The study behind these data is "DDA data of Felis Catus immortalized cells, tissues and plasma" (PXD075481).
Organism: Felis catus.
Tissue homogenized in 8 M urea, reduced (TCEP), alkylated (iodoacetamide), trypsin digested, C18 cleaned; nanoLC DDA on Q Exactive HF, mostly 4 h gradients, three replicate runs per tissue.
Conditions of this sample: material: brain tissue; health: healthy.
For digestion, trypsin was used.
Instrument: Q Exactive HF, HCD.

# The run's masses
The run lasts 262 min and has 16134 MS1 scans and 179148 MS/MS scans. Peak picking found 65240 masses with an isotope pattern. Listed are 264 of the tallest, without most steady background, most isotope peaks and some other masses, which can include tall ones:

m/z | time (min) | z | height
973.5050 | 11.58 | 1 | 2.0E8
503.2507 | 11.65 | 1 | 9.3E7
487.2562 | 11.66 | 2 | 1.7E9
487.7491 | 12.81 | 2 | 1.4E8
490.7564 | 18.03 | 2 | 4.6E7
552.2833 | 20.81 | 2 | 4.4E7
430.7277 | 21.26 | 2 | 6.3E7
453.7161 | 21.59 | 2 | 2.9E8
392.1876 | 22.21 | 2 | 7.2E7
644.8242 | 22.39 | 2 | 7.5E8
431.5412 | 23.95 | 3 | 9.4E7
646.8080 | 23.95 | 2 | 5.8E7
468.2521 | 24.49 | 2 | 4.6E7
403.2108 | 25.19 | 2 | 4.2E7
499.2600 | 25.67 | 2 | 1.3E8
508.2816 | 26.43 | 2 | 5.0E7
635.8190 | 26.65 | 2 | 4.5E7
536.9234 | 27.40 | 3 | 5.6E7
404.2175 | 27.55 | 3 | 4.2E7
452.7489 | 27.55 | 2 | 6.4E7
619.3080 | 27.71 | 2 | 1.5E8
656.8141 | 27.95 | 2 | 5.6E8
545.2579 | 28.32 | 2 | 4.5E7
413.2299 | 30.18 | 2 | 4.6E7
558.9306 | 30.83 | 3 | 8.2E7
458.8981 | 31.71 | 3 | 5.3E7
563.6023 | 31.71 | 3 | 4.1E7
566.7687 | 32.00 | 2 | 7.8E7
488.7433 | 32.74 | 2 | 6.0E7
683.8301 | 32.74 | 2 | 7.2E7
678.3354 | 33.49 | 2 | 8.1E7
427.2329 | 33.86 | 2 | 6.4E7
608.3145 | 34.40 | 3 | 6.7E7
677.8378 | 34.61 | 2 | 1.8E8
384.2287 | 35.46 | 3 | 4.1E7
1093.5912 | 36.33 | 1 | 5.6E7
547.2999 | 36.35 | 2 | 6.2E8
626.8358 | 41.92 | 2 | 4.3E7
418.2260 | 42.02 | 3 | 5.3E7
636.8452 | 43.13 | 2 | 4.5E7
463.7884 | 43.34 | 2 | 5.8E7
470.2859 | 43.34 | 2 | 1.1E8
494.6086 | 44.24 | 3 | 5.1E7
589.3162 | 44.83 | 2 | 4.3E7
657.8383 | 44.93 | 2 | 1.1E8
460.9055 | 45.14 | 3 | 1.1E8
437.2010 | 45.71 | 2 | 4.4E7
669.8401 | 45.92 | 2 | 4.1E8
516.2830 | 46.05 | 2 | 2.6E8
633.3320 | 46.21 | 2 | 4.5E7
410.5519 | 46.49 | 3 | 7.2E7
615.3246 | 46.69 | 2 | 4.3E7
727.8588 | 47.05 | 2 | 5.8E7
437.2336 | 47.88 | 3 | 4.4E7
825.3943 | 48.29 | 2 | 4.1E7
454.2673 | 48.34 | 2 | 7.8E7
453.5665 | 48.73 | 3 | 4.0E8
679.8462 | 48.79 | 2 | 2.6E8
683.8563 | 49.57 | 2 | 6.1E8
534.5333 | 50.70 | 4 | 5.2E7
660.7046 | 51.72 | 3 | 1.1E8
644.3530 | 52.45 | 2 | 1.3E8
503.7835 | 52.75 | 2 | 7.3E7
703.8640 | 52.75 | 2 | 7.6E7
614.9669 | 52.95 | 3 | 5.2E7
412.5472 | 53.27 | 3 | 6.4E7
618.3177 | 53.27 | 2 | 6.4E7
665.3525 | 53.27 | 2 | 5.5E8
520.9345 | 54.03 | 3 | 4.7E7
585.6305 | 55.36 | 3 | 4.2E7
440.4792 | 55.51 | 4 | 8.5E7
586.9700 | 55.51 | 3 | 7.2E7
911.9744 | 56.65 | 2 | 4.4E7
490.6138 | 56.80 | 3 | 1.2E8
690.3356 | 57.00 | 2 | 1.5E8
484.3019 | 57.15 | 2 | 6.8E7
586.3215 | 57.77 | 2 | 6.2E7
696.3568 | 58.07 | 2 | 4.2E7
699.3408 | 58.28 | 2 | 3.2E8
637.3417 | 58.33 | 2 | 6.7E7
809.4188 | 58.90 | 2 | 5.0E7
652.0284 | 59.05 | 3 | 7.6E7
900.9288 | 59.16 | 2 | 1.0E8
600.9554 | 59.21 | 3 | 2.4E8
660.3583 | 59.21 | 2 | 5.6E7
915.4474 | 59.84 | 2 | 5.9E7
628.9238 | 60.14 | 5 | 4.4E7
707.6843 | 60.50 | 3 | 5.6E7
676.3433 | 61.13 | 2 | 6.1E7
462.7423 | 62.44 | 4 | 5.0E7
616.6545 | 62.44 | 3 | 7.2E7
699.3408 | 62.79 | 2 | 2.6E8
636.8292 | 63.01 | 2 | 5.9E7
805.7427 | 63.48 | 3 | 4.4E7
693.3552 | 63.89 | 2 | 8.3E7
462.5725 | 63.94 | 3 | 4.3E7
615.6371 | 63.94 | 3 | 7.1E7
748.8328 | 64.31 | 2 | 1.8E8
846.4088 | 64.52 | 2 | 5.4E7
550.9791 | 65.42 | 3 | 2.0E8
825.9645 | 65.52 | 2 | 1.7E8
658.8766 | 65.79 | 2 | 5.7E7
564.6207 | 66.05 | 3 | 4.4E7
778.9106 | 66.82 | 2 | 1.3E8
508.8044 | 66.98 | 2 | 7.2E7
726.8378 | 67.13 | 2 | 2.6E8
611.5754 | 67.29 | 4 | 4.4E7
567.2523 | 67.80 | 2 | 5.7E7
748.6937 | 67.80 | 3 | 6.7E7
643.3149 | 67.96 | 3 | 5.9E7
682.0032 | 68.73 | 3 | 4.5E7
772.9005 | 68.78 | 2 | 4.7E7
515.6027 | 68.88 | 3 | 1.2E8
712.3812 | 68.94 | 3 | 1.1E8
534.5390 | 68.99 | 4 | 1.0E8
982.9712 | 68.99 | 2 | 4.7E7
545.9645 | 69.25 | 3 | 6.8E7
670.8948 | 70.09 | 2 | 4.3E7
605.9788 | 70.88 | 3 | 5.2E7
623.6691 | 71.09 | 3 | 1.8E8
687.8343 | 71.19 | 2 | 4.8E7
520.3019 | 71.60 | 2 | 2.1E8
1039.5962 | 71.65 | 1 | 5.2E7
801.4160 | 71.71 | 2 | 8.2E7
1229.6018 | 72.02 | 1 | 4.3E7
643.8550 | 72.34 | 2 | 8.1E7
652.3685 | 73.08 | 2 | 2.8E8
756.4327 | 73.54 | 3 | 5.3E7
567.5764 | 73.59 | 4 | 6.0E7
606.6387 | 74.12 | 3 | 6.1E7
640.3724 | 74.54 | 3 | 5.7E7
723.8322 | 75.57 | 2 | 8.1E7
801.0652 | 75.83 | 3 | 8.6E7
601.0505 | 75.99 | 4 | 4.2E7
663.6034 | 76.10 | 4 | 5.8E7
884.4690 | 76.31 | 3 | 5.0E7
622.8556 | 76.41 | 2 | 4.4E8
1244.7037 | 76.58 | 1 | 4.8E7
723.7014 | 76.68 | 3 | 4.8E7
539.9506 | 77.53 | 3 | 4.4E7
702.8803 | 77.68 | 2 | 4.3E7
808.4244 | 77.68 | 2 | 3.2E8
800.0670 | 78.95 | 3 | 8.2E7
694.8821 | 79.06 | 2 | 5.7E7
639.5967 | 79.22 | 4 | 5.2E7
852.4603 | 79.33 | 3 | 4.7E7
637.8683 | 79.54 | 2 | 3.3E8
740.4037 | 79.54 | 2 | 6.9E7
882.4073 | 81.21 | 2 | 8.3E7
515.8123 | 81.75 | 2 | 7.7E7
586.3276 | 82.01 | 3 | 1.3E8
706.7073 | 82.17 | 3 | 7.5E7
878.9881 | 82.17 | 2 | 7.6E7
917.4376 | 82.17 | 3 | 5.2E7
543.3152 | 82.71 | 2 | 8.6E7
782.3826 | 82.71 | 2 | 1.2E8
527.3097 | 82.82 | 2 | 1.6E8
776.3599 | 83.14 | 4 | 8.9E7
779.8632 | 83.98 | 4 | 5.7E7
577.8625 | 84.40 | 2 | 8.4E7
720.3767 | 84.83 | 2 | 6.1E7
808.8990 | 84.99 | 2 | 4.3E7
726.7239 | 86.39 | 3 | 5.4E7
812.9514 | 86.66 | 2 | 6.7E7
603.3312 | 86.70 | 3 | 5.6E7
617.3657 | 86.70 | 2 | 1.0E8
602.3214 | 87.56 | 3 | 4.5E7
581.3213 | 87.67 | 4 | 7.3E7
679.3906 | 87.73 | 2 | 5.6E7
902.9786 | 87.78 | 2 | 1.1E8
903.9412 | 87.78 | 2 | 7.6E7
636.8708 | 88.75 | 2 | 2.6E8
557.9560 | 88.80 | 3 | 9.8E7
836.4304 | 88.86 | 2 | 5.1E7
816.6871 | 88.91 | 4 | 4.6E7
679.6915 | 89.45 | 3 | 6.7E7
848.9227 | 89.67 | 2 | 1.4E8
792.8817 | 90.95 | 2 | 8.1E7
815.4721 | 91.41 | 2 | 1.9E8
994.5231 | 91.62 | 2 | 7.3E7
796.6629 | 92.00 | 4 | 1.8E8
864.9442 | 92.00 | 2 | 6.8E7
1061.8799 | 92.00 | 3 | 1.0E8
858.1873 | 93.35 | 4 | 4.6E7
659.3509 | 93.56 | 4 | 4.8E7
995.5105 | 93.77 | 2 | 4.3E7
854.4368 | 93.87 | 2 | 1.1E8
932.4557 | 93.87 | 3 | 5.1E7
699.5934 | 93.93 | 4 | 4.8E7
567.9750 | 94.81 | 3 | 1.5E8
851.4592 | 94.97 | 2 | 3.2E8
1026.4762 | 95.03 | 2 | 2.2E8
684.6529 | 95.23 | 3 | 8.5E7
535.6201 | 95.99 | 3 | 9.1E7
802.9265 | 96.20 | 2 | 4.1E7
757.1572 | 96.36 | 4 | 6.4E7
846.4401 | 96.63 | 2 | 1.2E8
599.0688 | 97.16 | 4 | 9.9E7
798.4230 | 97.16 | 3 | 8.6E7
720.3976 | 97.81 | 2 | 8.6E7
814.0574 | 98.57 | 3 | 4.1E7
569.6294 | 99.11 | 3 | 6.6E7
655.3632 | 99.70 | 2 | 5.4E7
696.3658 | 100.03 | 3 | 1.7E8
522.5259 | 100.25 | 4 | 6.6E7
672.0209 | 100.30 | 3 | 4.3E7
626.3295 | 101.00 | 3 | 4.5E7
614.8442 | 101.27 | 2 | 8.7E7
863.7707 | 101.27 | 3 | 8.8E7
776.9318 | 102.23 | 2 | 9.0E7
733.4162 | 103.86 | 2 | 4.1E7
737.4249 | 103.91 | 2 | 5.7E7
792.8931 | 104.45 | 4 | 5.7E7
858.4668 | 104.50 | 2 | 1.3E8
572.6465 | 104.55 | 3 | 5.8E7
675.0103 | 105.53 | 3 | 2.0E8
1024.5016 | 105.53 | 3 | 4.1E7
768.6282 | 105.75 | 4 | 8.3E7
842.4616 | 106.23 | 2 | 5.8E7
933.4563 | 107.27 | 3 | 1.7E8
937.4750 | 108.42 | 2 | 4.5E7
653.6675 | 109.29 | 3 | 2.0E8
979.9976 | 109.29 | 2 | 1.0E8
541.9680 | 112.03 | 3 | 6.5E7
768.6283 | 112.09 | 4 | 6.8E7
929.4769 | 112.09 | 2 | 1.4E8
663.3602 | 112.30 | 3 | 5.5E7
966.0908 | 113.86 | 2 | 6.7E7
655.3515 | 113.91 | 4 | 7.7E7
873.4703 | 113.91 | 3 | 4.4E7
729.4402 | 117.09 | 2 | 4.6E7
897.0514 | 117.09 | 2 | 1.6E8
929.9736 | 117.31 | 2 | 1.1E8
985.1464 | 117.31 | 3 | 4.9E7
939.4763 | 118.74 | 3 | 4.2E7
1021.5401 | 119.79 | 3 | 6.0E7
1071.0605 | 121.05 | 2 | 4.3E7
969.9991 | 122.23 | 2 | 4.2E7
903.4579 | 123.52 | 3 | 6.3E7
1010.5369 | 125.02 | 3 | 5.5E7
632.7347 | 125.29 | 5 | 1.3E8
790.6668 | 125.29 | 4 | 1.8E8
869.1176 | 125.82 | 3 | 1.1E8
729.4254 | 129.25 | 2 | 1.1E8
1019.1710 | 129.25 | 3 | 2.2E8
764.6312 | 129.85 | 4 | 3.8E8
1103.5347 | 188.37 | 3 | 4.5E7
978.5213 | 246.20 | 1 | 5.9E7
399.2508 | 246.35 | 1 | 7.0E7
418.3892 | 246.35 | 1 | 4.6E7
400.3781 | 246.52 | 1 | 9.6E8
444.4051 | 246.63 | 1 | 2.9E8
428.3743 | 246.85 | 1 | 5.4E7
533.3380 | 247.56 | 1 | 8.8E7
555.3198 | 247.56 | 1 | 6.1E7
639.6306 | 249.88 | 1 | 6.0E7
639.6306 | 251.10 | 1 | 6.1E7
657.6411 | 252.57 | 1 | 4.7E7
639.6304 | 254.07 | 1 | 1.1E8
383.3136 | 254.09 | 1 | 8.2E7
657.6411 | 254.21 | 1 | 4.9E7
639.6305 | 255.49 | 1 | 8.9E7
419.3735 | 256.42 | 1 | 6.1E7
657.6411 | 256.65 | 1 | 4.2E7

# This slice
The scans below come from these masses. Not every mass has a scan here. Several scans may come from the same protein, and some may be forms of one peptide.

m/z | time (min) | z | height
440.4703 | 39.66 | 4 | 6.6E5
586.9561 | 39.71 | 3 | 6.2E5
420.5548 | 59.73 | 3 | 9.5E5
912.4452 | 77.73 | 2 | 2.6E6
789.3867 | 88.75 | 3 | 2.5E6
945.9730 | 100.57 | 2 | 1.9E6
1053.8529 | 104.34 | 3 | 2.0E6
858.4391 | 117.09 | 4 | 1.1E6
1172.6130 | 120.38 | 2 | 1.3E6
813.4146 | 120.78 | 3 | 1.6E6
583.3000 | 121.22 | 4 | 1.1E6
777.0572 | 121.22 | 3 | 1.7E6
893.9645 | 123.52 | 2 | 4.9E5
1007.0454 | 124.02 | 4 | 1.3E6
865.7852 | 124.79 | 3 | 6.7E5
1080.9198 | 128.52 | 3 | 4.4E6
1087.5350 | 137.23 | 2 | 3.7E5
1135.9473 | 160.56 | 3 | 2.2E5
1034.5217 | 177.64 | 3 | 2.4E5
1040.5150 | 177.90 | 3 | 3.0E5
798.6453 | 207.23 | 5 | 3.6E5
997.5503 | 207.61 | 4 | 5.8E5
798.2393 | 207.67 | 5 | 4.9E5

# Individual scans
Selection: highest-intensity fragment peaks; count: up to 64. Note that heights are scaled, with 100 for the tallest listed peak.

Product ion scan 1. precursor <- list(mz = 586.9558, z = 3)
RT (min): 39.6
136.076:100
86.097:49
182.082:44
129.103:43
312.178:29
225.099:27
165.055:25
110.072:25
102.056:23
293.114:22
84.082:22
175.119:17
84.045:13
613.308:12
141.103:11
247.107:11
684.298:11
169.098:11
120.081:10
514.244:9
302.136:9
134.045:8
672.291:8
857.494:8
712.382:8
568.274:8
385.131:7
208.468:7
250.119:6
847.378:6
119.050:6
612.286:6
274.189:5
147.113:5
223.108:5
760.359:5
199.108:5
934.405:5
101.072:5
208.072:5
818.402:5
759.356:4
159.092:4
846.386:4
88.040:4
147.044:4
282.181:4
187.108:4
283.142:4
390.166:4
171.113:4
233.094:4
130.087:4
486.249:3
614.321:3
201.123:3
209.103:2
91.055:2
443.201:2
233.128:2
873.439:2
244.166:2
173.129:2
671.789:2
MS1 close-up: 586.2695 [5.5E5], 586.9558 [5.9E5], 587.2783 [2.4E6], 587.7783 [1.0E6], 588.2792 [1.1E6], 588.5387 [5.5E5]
Candidates:
- AAYHAVVLSYGAEDHR, probability 0.99
Protein: NADPH:adrenodoxin oxidoreductase, mitochondrial (FDXR, A0ABI8AL56)
What each peak is: 84.05 -> immonium E-18, 86.10 -> immonium L/I, 88.04 -> immonium D, 102.06 -> immonium E, 110.07 -> immonium H, 136.08 -> immonium Y, 175.12 -> y1, 312.18 -> y2, 443.20 -> b4, 486.25 -> a5, 514.24 -> b5, 613.31 -> b6, 614.32 -> y11-18^2+, 684.30 -> y6, 712.38 -> b7, 847.38 -> y7, 934.41 -> y8

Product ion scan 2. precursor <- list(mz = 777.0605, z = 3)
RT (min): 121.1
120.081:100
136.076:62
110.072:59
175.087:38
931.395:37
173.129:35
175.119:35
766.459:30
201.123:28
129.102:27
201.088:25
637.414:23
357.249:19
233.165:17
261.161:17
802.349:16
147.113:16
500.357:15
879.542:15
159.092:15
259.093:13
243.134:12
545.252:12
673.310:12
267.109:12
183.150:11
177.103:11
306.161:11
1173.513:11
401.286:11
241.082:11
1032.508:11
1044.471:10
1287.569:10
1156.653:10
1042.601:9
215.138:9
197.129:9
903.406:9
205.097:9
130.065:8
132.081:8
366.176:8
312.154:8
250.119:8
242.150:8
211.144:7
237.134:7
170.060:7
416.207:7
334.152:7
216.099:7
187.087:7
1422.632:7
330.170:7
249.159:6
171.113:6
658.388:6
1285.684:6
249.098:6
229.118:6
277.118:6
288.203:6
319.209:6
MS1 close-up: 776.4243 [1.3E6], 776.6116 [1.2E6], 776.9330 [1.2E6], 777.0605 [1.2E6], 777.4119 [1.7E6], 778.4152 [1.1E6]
Candidates:
- RMQEQEELENYIEHVLLR, probability 0.99
Protein: VGF nerve growth factor inducible (VGF, A0ABI7W9E0)
What each peak is: 110.07 -> immonium H, 136.08 -> immonium Y, 175.12 -> y1, 288.20 -> y2, 319.21 -> y5^2+, 366.18 -> internal-EHV, 401.29 -> y3, 416.21 -> b3, 500.36 -> y4, 545.25 -> b4, 637.41 -> y5, 673.31 -> b5, 766.46 -> y6, 802.35 -> b6, 879.54 -> y7, 931.40 -> b7, 1042.60 -> y8, 1044.47 -> b8, 1156.65 -> y9, 1173.51 -> b9, 1285.68 -> y10, 1287.57 -> b10

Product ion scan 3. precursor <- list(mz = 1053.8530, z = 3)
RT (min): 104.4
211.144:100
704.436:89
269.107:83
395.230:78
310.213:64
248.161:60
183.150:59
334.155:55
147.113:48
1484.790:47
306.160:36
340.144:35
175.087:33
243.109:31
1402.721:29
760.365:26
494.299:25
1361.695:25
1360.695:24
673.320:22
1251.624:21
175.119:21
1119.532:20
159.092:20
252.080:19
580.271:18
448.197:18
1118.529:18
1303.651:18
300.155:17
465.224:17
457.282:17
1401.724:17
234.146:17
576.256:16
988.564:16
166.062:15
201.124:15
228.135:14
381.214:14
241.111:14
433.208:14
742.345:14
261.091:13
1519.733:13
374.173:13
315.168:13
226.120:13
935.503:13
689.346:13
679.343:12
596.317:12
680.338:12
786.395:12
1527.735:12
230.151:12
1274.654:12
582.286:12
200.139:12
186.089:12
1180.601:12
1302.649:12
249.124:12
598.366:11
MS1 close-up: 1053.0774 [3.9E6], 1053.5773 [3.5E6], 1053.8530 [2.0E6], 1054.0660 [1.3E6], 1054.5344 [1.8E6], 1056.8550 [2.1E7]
Candidates:
- MHAAYVRPGGVHQDLPLGLMDDIYEFSK, probability 0.90
Protein: NADH dehydrogenase [ubiquinone] iron-sulfur protein 2, mitochondrial (NDUFS2, A0ABI7XYQ6)
What each peak is: 147.11 -> y1, 234.15 -> y2, 241.11 -> a2, 269.11 -> b2, 340.14 -> b3, 381.21 -> y3, 673.32 -> b6, 760.37 -> b14^2+, 1519.73 -> b14, 1527.74 -> y13
Probable co-eluting peptide: FWNQLDKADIAVPLVFTK (2+), giving 248.16 -> y2, 334.16 -> b2, 395.23 -> y3, 448.20 -> b3, 494.30 -> y4, 576.26 -> b4, 689.35 -> b5, 704.44 -> y6, 1118.53 -> b9, 1302.65 -> b11, 1401.72 -> b12

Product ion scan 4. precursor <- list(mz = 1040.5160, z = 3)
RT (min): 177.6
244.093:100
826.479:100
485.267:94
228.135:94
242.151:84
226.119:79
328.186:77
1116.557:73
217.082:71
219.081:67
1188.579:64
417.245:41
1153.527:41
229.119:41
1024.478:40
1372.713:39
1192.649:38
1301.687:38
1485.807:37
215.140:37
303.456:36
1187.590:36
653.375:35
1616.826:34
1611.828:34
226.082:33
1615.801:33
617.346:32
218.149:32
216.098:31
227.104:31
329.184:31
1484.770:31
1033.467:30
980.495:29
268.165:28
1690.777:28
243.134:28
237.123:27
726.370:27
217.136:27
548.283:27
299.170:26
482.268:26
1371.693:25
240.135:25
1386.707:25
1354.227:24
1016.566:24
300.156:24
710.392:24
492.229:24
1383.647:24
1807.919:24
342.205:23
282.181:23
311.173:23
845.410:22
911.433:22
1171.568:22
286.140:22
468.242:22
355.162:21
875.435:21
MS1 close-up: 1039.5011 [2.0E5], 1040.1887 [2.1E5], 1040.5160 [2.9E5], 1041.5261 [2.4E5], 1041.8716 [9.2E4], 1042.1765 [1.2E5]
Candidates:
- VPLIGFAGAPWTLMTYM[+15.9949]VEGGSSSTMAQAK via the M+2 peak, probability 0.40
- VPLIGFAGAPWTLM[+15.9949]TYMVEGGSSSTMAQAK via the M+2 peak, probability 0.15
Protein: Uroporphyrinogen decarboxylase (UROD, A0ABI7ZV93), if the peptide is right
What each peak is under the best match: 218.15 -> y2, 329.18 -> y3-17, 417.25 -> y4, 548.28 -> y5, 826.48 -> b9, 1024.48 -> y11, 1153.53 -> y12, 1192.65 -> b12-18

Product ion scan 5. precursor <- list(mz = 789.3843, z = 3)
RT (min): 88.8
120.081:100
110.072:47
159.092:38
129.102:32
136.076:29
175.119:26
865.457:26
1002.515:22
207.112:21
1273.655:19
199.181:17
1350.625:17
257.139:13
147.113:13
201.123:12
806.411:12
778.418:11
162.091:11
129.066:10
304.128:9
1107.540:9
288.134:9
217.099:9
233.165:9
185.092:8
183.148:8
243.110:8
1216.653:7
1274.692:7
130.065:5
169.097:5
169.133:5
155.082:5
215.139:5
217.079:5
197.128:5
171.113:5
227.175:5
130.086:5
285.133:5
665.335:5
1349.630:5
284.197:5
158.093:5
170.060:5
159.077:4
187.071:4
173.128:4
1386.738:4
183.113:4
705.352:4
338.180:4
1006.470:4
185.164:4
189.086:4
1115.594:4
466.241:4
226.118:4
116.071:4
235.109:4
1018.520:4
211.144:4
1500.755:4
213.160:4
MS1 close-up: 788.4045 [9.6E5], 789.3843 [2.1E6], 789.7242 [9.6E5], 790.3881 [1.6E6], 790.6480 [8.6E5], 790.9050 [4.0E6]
Candidates:
- FSSETWQNLGTLHSLAQAGYR, probability 0.99
Protein: Putative protein-lysine deacylase ABHD14B (ABHD14B, A0ABI8A1N4)
What each peak is: 110.07 -> immonium H, 120.08 -> immonium F, 129.07 -> internal-AG, 136.08 -> immonium Y, 158.09 -> y1-17, 159.08 -> internal-GT, 159.09 -> immonium W, 171.11 -> internal-LG, 173.13 -> internal-SL-28, 175.12 -> y1, 183.11 -> internal-SL-18, 197.13 -> internal-TL-18, 201.12 -> internal-SL, 207.11 -> a2, 215.14 -> internal-TL, 217.10 -> b2-18, 235.11 -> b2, 243.11 -> internal-QN, 288.13 -> internal-TW, 304.13 -> b3-18, 338.18 -> y2, 466.24 -> y4, 665.34 -> y6, 778.42 -> y7, 806.41 -> y15-17^2+, 865.46 -> y8, 1002.52 -> y9, 1006.47 -> b19-17^2+, 1115.59 -> y10, 1216.65 -> y11, 1273.66 -> y12, 1386.74 -> y13

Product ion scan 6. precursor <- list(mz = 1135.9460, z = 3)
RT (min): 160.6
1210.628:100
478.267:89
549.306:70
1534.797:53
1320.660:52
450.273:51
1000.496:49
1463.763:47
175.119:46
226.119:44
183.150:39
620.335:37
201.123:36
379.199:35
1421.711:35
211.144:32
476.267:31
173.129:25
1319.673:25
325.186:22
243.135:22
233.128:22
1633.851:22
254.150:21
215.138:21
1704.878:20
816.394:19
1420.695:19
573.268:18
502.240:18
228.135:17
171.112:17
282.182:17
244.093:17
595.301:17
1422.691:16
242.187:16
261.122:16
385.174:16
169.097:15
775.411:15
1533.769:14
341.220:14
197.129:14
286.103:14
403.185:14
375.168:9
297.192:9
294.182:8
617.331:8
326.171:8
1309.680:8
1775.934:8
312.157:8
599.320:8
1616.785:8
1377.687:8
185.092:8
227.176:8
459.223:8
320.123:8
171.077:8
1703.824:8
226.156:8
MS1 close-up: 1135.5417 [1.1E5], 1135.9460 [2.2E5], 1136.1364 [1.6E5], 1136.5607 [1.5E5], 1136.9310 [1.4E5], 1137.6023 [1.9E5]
Candidates:
- SIFGDALLIDPLDKYPLAPGVPLPSPQDLMGR, probability 0.90
Protein: 1-phosphatidylinositol 4,5-bisphosphate phosphodiesterase (PLCB3, A0ABI8ANY7)
What each peak is: 173.13 -> a2, 175.12 -> y1, 201.12 -> b2, 226.12 -> internal-APG, 244.09 -> internal-GDA, 254.15 -> internal-PGV, 282.18 -> internal-PLA, 320.12 -> internal-FGD, 325.19 -> internal-APGV, 326.17 -> internal-IDP, 476.27 -> y4, 573.27 -> b6-18, 617.33 -> internal-PLDKY, 816.39 -> y7, 1000.50 -> y9, 1210.63 -> y11, 1309.68 -> y12, 1463.76 -> y14, 1534.80 -> y15

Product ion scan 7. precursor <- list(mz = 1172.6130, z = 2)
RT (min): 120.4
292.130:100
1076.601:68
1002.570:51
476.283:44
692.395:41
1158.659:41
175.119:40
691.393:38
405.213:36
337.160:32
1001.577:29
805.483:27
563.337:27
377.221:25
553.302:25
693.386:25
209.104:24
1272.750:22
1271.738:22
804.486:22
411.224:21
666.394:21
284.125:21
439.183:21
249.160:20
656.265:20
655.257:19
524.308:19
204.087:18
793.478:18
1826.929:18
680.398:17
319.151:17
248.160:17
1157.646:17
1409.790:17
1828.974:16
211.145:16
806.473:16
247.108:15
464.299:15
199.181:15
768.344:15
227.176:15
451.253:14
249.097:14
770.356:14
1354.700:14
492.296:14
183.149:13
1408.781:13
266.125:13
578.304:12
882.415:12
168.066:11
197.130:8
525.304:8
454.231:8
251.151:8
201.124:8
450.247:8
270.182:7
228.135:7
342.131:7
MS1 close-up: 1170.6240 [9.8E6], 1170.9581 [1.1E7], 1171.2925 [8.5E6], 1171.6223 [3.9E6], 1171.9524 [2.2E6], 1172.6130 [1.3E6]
Candidates:
- GAYIIGSSGFDSIPADLGVIYTK, probability 0.90
Protein: Saccharopine dehydrogenase-like oxidoreductase (SCCPDH, A0ABI7WRZ7)
What each peak is: 248.16 -> y2, 270.18 -> internal-LGV, 284.13 -> internal-PAD, 292.13 -> b3, 377.22 -> a4, 405.21 -> b4, 411.22 -> y3, 454.23 -> internal-PADLG, 524.31 -> y4, 553.30 -> internal-PADLGV, 680.40 -> y6, 793.48 -> y7, 1076.60 -> y10, 1826.93 -> y18

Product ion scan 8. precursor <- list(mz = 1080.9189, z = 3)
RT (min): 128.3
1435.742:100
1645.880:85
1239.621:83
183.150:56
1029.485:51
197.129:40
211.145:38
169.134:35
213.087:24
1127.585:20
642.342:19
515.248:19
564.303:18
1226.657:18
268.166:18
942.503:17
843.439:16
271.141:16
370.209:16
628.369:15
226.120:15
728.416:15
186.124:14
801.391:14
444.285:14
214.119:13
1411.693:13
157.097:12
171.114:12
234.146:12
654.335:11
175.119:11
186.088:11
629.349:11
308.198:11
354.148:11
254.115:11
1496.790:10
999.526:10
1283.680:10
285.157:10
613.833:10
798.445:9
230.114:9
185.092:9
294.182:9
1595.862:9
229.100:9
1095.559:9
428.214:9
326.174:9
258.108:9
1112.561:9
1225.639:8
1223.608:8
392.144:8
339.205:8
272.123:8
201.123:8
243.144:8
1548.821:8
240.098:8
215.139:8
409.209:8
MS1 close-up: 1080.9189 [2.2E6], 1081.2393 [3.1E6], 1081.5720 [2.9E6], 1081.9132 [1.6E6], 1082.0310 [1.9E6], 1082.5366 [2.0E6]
Candidates:
- KYSHLVDVGQVGVNVPIPVPLPMFSFTGSR, probability 0.99
Protein: methylmalonate-semialdehyde dehydrogenase (CoA acylating) (ALDH6A1, A0ABI8AAA9)
What each peak is: 157.10 -> internal-VG, 169.13 -> internal-VP-28, 175.12 -> y1, 183.15 -> internal-PI-28, 186.09 -> internal-GQ, 186.12 -> internal-VN-28, 197.13 -> internal-VP, 211.15 -> internal-PI, 214.12 -> internal-VN, 229.10 -> internal-PM, 271.14 -> internal-GVN, 272.12 -> internal-DVG, 285.16 -> internal-VGQ, 294.18 -> internal-PVP, 308.20 -> internal-PIP, 370.21 -> internal-VGVN, 515.25 -> y9^2+, 564.30 -> b10^2+, 613.83 -> b11^2+, 629.35 -> b5, 642.34 -> b12^2+, 728.42 -> b6, 801.39 -> y7, 843.44 -> b7, 942.50 -> b8, 999.53 -> b9, 1029.49 -> y9, 1127.59 -> b10, 1226.66 -> b11, 1239.62 -> y11, 1283.68 -> b12, 1435.74 -> y13, 1496.79 -> b14, 1548.82 -> y14, 1595.86 -> b15, 1645.88 -> y15

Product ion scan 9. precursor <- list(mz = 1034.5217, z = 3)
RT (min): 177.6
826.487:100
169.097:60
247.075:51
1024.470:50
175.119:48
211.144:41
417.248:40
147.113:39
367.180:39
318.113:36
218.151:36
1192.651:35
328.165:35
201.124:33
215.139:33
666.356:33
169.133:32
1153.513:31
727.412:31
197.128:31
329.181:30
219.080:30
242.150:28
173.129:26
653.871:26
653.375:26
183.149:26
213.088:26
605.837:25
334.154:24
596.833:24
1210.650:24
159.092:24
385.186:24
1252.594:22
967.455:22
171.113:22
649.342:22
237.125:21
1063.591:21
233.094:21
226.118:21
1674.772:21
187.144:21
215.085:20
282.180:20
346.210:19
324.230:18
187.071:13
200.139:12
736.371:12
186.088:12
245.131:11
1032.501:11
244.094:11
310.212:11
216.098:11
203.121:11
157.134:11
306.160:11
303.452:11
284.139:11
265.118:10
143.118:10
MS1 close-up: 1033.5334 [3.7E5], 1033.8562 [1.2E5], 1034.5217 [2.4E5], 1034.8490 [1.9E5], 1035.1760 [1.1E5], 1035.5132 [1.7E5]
Candidates:
- VPLIGFAGAPWTLMTYMVEGGSSSTMAQAK, probability 0.90
Protein: Uroporphyrinogen decarboxylase (UROD, A0ABI7ZV93)
What each peak is: 147.11 -> y1, 159.09 -> immonium W, 169.13 -> a2, 197.13 -> b2, 200.14 -> y2-18, 201.12 -> y2-17, 218.15 -> y2, 226.12 -> internal-GAP, 244.09 -> internal-EGG, 310.21 -> b3, 324.23 -> internal-PLI, 329.18 -> y3-17, 346.21 -> y3, 367.18 -> internal-PWT-18, 385.19 -> internal-PWT, 417.25 -> y4, 649.34 -> y6, 736.37 -> y7, 826.49 -> b9, 967.46 -> y10, 1024.47 -> y11, 1153.51 -> y12, 1192.65 -> b12-18, 1210.65 -> b12, 1252.59 -> y13

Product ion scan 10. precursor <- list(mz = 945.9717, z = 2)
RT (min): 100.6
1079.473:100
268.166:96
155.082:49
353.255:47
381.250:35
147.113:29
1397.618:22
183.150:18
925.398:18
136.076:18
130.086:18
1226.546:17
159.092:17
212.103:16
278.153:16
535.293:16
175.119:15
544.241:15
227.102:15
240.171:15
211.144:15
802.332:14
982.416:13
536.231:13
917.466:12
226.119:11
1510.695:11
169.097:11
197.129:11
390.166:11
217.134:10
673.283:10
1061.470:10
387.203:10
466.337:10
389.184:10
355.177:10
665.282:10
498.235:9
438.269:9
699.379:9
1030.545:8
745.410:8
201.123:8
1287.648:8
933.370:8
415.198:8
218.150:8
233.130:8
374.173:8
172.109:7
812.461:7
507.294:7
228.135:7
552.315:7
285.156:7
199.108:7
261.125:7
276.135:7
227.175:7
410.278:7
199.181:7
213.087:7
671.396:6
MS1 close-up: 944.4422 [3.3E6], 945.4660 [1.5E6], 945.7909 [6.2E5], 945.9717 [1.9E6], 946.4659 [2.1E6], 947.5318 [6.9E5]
Candidates:
- LPGLLGNFPGPYEEEMK, probability 0.99
Protein: Acid ceramidase (ASAH1, A0ABI7WUS1)
What each peak is: 130.09 -> y1-17, 136.08 -> immonium Y, 147.11 -> y1, 155.08 -> internal-PG, 183.15 -> a2, 199.18 -> internal-LL-28, 211.14 -> b2, 227.18 -> internal-LL, 240.17 -> a3, 261.13 -> y2-17, 268.17 -> b3, 278.15 -> y2, 285.16 -> internal-LGN, 353.26 -> a4, 381.25 -> b4, 389.18 -> y3-18, 390.17 -> y3-17, 415.20 -> internal-PGPY, 438.27 -> internal-PGLLG, 544.24 -> internal-PGPYE, 552.32 -> internal-PGLLGN, 665.28 -> y5, 673.28 -> internal-PGPYEE, 812.46 -> b8, 925.40 -> y7, 982.42 -> y8, 1061.47 -> y9-18, 1079.47 -> y9, 1226.55 -> y10, 1510.70 -> y13

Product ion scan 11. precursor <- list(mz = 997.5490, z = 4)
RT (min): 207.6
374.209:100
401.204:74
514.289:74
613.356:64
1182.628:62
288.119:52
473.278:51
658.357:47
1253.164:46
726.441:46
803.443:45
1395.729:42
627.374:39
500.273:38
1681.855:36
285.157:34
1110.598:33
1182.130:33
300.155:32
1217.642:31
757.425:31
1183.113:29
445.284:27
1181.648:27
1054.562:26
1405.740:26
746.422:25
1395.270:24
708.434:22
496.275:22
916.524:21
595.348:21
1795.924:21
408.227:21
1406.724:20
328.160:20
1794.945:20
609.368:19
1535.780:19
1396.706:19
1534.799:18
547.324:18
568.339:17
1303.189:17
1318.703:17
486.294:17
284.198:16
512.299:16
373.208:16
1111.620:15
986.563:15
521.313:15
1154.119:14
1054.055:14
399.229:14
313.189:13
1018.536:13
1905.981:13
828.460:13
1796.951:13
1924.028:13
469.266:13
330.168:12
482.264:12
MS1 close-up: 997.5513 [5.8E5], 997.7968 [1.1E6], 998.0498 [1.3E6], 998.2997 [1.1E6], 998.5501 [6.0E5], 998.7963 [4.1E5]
Candidates:
- ILTDALVPYLVGQVAAGAQALQLFESHAGHLGPQLFNK, probability 0.99
Protein: Uroporphyrinogen decarboxylase (UROD, A0ABI7ZV93)
What each peak is: 284.20 -> internal-ALV, 285.16 -> internal-VGQ, 288.12 -> internal-TDA, 300.16 -> internal-DAL, 313.19 -> internal-QAL, 328.16 -> internal-AGAQ, 330.17 -> internal-LTD, 374.21 -> internal-PYL, 399.23 -> internal-DALV, 401.20 -> internal-LTDA, 408.23 -> y3, 473.28 -> internal-LVPY, 486.29 -> a5, 496.28 -> b5-18, 514.29 -> b5, 521.31 -> y4, 609.37 -> b6-18, 627.37 -> b6, 658.36 -> internal-PYLVGQ, 708.43 -> b7-18, 726.44 -> b7, 746.42 -> y6, 803.44 -> y7, 916.52 -> y8, 986.56 -> b9, 1018.54 -> y18^2+, 1054.06 -> y19^2+, 1054.56 -> y19^2+ iso1, 1110.60 -> y10, 1181.65 -> y11, 1182.13 -> y22^2+, 1182.63 -> y22^2+ iso1, 1217.64 -> y23^2+, 1253.16 -> y24^2+, 1318.70 -> y12, 1395.27 -> b27-17^2+, 1405.74 -> y13, 1534.80 -> y14, 1681.86 -> y15, 1794.95 -> y16, 1905.98 -> y17-17

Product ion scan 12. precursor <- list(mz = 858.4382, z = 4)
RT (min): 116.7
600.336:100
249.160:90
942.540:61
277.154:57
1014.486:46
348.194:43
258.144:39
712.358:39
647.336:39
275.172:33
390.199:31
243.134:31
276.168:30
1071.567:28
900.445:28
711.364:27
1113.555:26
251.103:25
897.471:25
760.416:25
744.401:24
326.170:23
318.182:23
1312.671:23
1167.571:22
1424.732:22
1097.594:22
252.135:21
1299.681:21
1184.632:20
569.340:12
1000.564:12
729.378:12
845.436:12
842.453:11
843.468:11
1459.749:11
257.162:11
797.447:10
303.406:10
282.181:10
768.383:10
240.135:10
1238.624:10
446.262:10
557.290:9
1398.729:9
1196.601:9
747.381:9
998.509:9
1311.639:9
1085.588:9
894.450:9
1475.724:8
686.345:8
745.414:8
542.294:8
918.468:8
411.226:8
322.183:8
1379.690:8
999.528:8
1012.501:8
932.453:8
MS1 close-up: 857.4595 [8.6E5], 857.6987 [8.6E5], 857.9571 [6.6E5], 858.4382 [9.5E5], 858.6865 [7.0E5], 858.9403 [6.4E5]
Candidates:
- AEPTALGYHGSALGDSTLHQLDALDHLLEETR, probability 0.90
Protein: Golgi associated, gamma adaptin ear containing, ARF binding protein 3 (GGA3, A0ABI8AJS6)
What each peak is: 276.17 -> y2, 647.34 -> y5, 760.42 -> y6, 768.38 -> y13-17^2+, 845.44 -> y14^2+, 897.47 -> y7, 1012.50 -> y8, 1311.64 -> y11, 1424.73 -> y12

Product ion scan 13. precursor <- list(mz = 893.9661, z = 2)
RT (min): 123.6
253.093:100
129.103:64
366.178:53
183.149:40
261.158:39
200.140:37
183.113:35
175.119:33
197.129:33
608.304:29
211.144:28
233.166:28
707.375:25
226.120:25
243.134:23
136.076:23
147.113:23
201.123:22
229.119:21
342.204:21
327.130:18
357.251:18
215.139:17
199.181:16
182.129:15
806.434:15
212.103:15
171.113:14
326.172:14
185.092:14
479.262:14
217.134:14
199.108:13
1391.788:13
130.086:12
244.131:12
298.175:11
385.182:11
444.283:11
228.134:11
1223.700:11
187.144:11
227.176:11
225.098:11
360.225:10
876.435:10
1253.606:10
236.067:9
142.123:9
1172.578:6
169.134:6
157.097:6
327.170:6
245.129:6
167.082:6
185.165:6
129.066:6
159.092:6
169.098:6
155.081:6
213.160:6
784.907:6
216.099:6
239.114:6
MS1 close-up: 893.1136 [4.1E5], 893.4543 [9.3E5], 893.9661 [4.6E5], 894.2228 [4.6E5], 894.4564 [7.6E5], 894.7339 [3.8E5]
Candidates:
- QVPNDSFFNFFSPLK, probability 0.90
Protein: Nucleosome assembly protein 1 like 4 (NAP1L4, A0ABI7W9H2)
What each peak is: 129.10 -> y1-18, 130.09 -> y1-17, 147.11 -> y1, 200.14 -> a2, 228.13 -> b2, 357.25 -> y3, 444.28 -> y4, 608.30 -> y10-18^2+

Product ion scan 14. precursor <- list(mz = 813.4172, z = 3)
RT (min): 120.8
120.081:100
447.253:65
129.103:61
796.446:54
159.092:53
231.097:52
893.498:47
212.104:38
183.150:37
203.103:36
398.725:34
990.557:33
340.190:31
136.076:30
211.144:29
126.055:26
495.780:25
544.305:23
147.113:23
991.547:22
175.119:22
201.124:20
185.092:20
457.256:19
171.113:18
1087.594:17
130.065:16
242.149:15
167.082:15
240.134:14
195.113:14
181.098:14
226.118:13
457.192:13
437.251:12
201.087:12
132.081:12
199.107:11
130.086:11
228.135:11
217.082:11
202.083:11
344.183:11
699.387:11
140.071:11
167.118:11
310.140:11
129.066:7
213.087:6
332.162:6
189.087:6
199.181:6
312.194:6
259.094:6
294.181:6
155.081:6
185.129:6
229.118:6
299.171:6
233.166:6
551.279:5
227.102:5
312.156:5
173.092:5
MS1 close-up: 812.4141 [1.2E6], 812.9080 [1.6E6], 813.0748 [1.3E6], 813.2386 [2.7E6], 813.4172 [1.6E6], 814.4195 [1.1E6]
Candidates:
- LRM[+15.9949]LYRDC[+57.0215]ARPPPPPLQADR, probability 0.90
Protein: HECT domain-containing protein (HECTD4, A0ABI7Y100)
What each peak is: 136.08 -> immonium Y, 175.12 -> y1, 181.10 -> y3^2+, 398.73 -> y7^2+, 447.25 -> y8^2+, 495.78 -> y9^2+, 544.31 -> y10^2+, 699.39 -> y6, 796.45 -> y7, 893.50 -> y8, 990.56 -> y9

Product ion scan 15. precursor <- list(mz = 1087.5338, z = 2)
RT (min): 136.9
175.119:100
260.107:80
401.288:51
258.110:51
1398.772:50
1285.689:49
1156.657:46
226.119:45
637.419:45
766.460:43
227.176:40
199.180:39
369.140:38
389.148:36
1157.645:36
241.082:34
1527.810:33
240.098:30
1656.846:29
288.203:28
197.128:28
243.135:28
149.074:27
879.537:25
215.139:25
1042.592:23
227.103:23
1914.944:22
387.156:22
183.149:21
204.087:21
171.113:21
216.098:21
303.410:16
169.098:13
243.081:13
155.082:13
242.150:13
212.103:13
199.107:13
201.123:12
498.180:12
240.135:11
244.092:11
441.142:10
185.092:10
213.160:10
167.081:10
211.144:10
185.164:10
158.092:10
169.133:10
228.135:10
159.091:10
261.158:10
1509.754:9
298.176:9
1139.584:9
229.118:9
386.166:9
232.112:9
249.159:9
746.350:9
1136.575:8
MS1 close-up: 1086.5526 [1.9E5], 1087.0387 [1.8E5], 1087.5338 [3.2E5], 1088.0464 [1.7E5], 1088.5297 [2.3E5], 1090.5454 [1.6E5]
Candidates:
- MQEQEELENYIEHVLLR via the M+1 peak, probability 0.60
- MQEQ[+0.9840]EELENYIEHVLLR, probability 0.35
Protein: VGF nerve growth factor inducible (VGF, A0ABI7W9E0)
What each peak is under the best match: 158.09 -> y1-17, 175.12 -> y1, 185.16 -> internal-VL-28, 199.18 -> internal-LL-28, 213.16 -> internal-VL, 215.14 -> internal-EL-28, 216.10 -> internal-EN-28, 227.18 -> internal-LL, 232.11 -> a2, 240.10 -> internal-QE-18, 243.08 -> b2-17, 243.14 -> internal-EL, 244.09 -> internal-EN, 258.11 -> internal-QE, 260.11 -> b2, 288.20 -> y2, 386.17 -> internal-QEQ, 389.15 -> b3, 401.29 -> y3, 637.42 -> y5, 766.46 -> y6, 879.54 -> y7, 1042.59 -> y8, 1156.66 -> y9, 1285.69 -> y10, 1398.77 -> y11, 1527.81 -> y12, 1656.85 -> y13

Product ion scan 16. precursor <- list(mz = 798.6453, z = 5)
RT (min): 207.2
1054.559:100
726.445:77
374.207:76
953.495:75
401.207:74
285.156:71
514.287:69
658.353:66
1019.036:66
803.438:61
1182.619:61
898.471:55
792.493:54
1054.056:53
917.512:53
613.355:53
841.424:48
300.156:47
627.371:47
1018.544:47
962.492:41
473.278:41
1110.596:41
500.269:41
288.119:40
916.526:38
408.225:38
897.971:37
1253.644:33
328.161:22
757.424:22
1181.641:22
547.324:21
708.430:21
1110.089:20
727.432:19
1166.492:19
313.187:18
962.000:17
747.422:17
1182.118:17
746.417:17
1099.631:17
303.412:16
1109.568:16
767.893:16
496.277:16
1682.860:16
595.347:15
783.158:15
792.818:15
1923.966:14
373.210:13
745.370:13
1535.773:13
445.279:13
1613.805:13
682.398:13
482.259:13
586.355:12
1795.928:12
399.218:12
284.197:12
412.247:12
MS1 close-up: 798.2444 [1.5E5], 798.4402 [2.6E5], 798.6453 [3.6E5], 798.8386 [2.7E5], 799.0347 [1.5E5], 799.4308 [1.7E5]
Candidates:
- ILTDALVPYLVGQVAAGAQALQLFESHAGHLGPQLFNK via the M+2 peak, probability 0.60
- ILTDALVPYLVGQVAAGAQALQ[+0.9840]LFESHAGHLGPQLFNK via the M+1 peak, probability 0.20
- ILTDALVPYLVGQVAAGAQ[+0.9840]ALQLFESHAGHLGPQLFNK via the M+1 peak, probability 0.05
Protein: Uroporphyrinogen decarboxylase (UROD, A0ABI7ZV93)
What each peak is under the best match: 284.20 -> internal-ALV, 285.16 -> internal-VGQ, 288.12 -> internal-TDA, 300.16 -> internal-DAL, 313.19 -> internal-QAL, 328.16 -> internal-AGAQ, 374.21 -> internal-PYL, 408.23 -> y3, 473.28 -> internal-LVPY, 496.28 -> b5-18, 514.29 -> b5, 627.37 -> b6, 658.35 -> internal-PYLVGQ, 708.43 -> b7-18, 726.45 -> b7, 746.42 -> y6, 747.42 -> y6 iso1, 767.89 -> y14^2+, 803.44 -> y7, 841.42 -> y15^2+, 897.97 -> y16^2+, 898.47 -> y16^2+ iso1, 916.53 -> y8, 953.50 -> y17-17^2+, 962.00 -> y17^2+, 1018.54 -> y18^2+, 1054.06 -> y19^2+, 1054.56 -> y19^2+ iso1, 1099.63 -> b10, 1109.57 -> y20-17^2+, 1110.60 -> y10, 1181.64 -> y11, 1182.12 -> y22^2+, 1182.62 -> y22^2+ iso1

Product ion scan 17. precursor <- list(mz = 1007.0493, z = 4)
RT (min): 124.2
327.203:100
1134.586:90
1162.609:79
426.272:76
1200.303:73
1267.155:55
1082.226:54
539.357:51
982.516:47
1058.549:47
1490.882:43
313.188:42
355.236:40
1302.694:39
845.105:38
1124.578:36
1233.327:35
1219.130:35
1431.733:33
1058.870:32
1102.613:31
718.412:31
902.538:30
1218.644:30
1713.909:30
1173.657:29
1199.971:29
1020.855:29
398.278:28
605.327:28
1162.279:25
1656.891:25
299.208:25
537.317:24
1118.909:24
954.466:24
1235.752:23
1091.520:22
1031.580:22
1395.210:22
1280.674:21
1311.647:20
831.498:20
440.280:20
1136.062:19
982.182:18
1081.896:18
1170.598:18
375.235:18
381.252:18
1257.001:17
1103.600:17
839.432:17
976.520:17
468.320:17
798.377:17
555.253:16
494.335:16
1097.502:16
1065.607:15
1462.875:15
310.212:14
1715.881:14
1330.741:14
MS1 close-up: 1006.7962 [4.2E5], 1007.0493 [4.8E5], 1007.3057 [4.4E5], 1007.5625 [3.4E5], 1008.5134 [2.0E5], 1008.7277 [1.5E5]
Candidates:
- ALAAVLLQALDRPASPPAPGGSQQGPKEEAAEALLTETVR via the M+2 peak, probability 0.98
Protein: VGF nerve growth factor inducible (VGF, A0ABI7W9E0)
What each peak is: 299.21 -> a4, 313.19 -> internal-LQA, 327.20 -> b4, 355.24 -> internal-LLQ, 375.24 -> y3, 398.28 -> a5, 426.27 -> b5, 539.36 -> b6, 555.25 -> internal-PGGSQQ, 605.33 -> y5, 718.41 -> y6, 831.50 -> y7, 845.11 -> y25^3+, 902.54 -> y8, 976.52 -> y18-18^2+, 982.18 -> y29^3+, 982.52 -> y29^3+ iso1, 1031.58 -> y9, 1081.90 -> y32^3+, 1082.23 -> y32^3+ iso1, 1102.61 -> y10, 1124.58 -> y33^3+, 1134.59 -> y22^2+, 1162.28 -> y34^3+, 1162.61 -> y34^3+ iso1, 1173.66 -> y11, 1199.97 -> y35^3+, 1200.30 -> y35^3+ iso1, 1235.75 -> b12, 1267.16 -> y25^2+, 1302.69 -> y12, 1431.73 -> y13, 1462.88 -> a15, 1490.88 -> b15, 1656.89 -> y15, 1713.91 -> y16

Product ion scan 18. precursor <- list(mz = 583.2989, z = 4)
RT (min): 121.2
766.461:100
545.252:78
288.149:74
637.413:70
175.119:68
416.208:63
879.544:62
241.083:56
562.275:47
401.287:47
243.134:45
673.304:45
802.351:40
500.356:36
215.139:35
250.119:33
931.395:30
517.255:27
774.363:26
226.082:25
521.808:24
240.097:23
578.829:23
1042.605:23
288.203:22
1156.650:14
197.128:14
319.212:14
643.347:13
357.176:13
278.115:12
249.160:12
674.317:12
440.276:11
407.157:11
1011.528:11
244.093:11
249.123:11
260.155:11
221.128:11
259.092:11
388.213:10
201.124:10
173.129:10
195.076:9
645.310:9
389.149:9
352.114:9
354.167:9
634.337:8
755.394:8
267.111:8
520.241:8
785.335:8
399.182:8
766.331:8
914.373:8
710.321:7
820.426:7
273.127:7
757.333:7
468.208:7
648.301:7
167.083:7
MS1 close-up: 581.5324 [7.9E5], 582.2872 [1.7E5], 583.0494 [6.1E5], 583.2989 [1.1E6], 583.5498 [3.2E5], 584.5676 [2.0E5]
Candidates:
- RMQEQEELENYIEHVLLR via the M+1 peak, probability 0.99
Protein: VGF nerve growth factor inducible (VGF, A0ABI7W9E0)
What each peak is: 175.12 -> y1, 215.14 -> internal-EL-28, 226.08 -> internal-EN-18, 241.08 -> internal-EE-18, 243.13 -> internal-EL, 244.09 -> internal-EN, 250.12 -> internal-NY-28, 259.09 -> internal-EE, 260.16 -> a2, 267.11 -> internal-EH, 273.13 -> b4^2+, 278.12 -> internal-NY, 288.15 -> b2, 288.20 -> y2, 319.21 -> y5^2+, 357.18 -> internal-LEN, 388.21 -> a3, 389.15 -> internal-MQE, 399.18 -> b3-17, 401.29 -> y3, 407.16 -> internal-ENY, 416.21 -> b3, 440.28 -> y7^2+, 500.36 -> y4, 517.26 -> a4, 520.24 -> internal-LENY, 521.81 -> y8^2+, 545.25 -> b4, 578.83 -> y9^2+, 637.41 -> y5, 643.35 -> y10^2+, 645.31 -> a5, 673.30 -> b5, 766.46 -> y6, 802.35 -> b6, 820.43 -> y13-17^2+, 879.54 -> y7, 914.37 -> b7-17, 931.40 -> b7, 1042.61 -> y8, 1156.65 -> y9

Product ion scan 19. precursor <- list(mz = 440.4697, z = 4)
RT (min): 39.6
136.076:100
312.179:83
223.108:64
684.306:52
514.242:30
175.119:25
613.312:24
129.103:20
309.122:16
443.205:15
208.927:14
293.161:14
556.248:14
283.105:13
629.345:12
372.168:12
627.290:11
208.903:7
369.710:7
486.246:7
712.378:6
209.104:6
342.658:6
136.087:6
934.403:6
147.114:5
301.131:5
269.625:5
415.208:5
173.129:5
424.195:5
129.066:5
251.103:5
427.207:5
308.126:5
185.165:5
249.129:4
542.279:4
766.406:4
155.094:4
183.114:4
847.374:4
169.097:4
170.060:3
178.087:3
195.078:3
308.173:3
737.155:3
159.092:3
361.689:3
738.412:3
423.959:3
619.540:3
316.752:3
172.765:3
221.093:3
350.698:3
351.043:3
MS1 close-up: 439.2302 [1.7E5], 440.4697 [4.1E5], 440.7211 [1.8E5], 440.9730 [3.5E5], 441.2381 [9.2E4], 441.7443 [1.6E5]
Same neutral mass as scan 1, at another charge and at about the same time. The peaks in common include scan 1's b5, b6, b7, y1, y2, y6, y7 and y8.
Candidates:
- AAYHAVVLSYGAEDHR, probability 0.99
Protein: NADPH:adrenodoxin oxidoreductase, mitochondrial (FDXR, A0ABI8AL56)
What each peak is: 129.07 -> internal-GA, 136.08 -> immonium Y, 175.12 -> y1, 209.10 -> internal-HA, 221.09 -> internal-YG, 223.11 -> internal-SY-28, 251.10 -> internal-SY, 269.63 -> y4-18^2+, 301.13 -> internal-YH, 308.13 -> internal-SYG, 308.17 -> internal-HAV, 312.18 -> y2, 342.66 -> y6^2+, 372.17 -> internal-AYH, 415.21 -> a4, 424.20 -> y7^2+, 427.21 -> y3, 443.21 -> b4, 486.25 -> a5, 514.24 -> b5, 556.25 -> y4, 613.31 -> b6, 627.29 -> y5, 684.31 -> y6, 712.38 -> b7, 847.37 -> y7, 934.40 -> y8

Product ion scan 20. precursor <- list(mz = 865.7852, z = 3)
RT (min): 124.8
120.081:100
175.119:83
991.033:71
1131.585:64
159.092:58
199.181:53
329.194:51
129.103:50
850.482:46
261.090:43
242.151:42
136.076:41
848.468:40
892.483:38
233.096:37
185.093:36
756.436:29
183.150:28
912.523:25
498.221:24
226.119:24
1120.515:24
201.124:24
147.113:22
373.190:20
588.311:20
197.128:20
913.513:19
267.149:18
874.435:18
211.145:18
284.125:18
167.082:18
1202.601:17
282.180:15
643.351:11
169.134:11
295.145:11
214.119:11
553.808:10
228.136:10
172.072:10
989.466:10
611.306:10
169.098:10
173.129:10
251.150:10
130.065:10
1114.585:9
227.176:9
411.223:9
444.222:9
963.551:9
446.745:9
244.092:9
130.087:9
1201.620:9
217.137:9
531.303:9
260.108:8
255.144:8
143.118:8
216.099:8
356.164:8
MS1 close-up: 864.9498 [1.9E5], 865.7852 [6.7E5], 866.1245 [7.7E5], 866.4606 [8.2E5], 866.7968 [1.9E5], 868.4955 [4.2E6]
Candidates:
- EMIQLPGTRPILDPADFLGLQDR, probability 0.90
Protein: NADPH:adrenodoxin oxidoreductase, mitochondrial (FDXR, A0ABI8AL56)
What each peak is: 120.08 -> immonium F, 175.12 -> y1, 233.10 -> a2, 261.09 -> b2, 284.13 -> internal-DPA, 356.16 -> b3-18, 373.19 -> internal-MIQ, 588.31 -> y5, 848.47 -> y7, 991.03 -> y18^2+, 1131.59 -> y10, 1202.60 -> b22-17^2+

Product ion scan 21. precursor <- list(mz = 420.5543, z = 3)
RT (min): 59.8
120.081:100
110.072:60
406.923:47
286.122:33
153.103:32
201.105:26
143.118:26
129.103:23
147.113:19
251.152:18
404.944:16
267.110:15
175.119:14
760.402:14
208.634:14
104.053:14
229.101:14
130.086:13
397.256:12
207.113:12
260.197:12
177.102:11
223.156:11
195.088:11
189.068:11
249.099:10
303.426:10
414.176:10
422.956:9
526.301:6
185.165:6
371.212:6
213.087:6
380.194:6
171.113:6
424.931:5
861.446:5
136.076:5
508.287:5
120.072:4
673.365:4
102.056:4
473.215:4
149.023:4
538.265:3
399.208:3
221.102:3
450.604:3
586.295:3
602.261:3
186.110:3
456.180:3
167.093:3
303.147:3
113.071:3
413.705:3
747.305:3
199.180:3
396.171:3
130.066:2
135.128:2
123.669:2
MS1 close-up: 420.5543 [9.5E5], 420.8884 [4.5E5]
Candidates:
- PMGLTSFEHLK, probability 0.99
Protein: Putative protein-lysine deacylase ABHD14B (ABHD14B, A0ABI8A1N4)
What each peak is: 102.06 -> immonium E, 104.05 -> immonium M, 110.07 -> immonium H, 120.08 -> immonium F, 129.10 -> y1-18, 130.09 -> y1-17, 143.12 -> internal-GL-28, 147.11 -> y1, 171.11 -> internal-GL, 189.07 -> internal-MG, 201.11 -> a2, 223.16 -> internal-HL-28, 229.10 -> b2, 249.10 -> internal-EH-18, 251.15 -> internal-HL, 260.20 -> y2, 267.11 -> internal-EH, 286.12 -> b3, 371.21 -> a4, 380.19 -> internal-EHL, 396.17 -> internal-FEH-18, 397.26 -> y3, 399.21 -> b4, 414.18 -> internal-FEH, 508.29 -> y4-18, 526.30 -> y4, 673.37 -> y5, 760.40 -> y6, 861.45 -> y7

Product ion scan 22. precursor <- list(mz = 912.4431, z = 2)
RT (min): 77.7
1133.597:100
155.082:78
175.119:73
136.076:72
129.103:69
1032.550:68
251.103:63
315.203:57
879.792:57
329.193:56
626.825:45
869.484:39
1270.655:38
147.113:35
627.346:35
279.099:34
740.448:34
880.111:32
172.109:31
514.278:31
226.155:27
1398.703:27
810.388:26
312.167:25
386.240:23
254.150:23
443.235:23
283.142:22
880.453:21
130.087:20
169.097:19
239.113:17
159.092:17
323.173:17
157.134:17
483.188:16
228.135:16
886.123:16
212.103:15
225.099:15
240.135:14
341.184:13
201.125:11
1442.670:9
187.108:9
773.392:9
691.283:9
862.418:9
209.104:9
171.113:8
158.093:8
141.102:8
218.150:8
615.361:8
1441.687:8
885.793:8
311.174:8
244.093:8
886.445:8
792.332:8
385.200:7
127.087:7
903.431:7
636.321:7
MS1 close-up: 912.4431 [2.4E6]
Candidates:
- DYFGAHTYELLANPGR, probability 0.99
Protein: 6-phosphogluconate dehydrogenase, decarboxylating (PGD, A0ABI8A0Y7)
What each peak is: 127.09 -> internal-PG-28, 136.08 -> immonium Y, 155.08 -> internal-PG, 158.09 -> y1-17, 175.12 -> y1, 209.10 -> internal-AH, 212.10 -> internal-NP, 239.11 -> internal-HT, 251.10 -> a2, 279.10 -> b2, 283.14 -> internal-ANP, 312.17 -> y3-17, 329.19 -> y3, 443.24 -> y4, 483.19 -> b4, 514.28 -> y5, 626.83 -> y11-18^2+, 691.28 -> b6, 740.45 -> y7, 773.39 -> y14^2+, 792.33 -> b7, 869.48 -> y8, 903.43 -> parent-18^2+, 1032.55 -> y9, 1133.60 -> y10, 1270.66 -> y11, 1398.70 -> y13

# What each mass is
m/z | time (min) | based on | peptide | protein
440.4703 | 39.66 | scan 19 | AAYHAVVLSYGAEDHR | FDXR
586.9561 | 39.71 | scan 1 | AAYHAVVLSYGAEDHR | FDXR
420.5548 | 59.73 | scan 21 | PMGLTSFEHLK | ABHD14B
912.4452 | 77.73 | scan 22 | DYFGAHTYELLANPGR | PGD
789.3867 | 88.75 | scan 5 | FSSETWQNLGTLHSLAQAGYR | ABHD14B
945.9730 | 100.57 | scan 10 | LPGLLGNFPGPYEEEMK | ASAH1
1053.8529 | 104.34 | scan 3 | MHAAYVRPGGVHQDLPLGLMDDIYEFSK | NDUFS2
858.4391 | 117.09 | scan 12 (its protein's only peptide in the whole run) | AEPTALGYHGSALGDSTLHQLDALDHLLEETR | GGA3 (rests on one peptide)
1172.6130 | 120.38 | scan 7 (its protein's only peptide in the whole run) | GAYIIGSSGFDSIPADLGVIYTK | SCCPDH (rests on one peptide)
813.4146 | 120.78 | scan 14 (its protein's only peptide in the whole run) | LRM[+15.9949]LYRDC[+57.0215]ARPPPPPLQADR | HECTD4 (rests on one peptide)
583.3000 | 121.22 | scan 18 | RMQEQEELENYIEHVLLR via the M+1 peak | VGF
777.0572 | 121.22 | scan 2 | RMQEQEELENYIEHVLLR | VGF
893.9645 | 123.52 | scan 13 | QVPNDSFFNFFSPLK | NAP1L4
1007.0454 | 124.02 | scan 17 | ALAAVLLQALDRPASPPAPGGSQQGPKEEAAEALLTETVR via the M+2 peak | VGF
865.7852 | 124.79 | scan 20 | EMIQLPGTRPILDPADFLGLQDR | FDXR
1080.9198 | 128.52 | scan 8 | KYSHLVDVGQVGVNVPIPVPLPMFSFTGSR | ALDH6A1
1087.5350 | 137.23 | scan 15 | MQEQEELENYIEHVLLR via the M+1 peak (uncertain) | VGF
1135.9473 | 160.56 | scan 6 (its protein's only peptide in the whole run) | SIFGDALLIDPLDKYPLAPGVPLPSPQDLMGR | PLCB3 (rests on one peptide)
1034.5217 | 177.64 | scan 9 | VPLIGFAGAPWTLMTYMVEGGSSSTMAQAK | UROD
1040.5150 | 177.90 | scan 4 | VPLIGFAGAPWTLMTYM[+15.9949]VEGGSSSTMAQAK via the M+2 peak (only a guess) | UROD, if the peptide is right
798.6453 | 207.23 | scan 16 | ILTDALVPYLVGQVAAGAQALQLFESHAGHLGPQLFNK via the M+2 peak (uncertain) | UROD
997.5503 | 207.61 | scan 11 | ILTDALVPYLVGQVAAGAQALQLFESHAGHLGPQLFNK | UROD
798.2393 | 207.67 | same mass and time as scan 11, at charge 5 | ILTDALVPYLVGQVAAGAQALQLFESHAGHLGPQLFNK | UROD

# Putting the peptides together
- Scans 1, 19 and 20: 2 peptides of NADPH:adrenodoxin oxidoreductase, mitochondrial (FDXR, A0ABI8AL56). These scans cover residues 147-162 and 266-288 of its 514 residues.
- Scans 2, 15, 17 and 18: 3 peptides of VGF nerve growth factor inducible (VGF, A0ABI7W9E0). These scans cover residues 82-121 and 599-616 of its 618 residues.
- Scans 5 and 21: 2 peptides of Putative protein-lysine deacylase ABHD14B (ABHD14B, A0ABI8A1N4). These scans cover residues 43-63 and 163-173 of its 196 residues.
- Scans 9, 11 and 16: 2 peptides of Uroporphyrinogen decarboxylase (UROD, A0ABI7ZV93). These scans cover residues 149-178 and 194-231 of its 367 residues. Scan 4 may belong here too.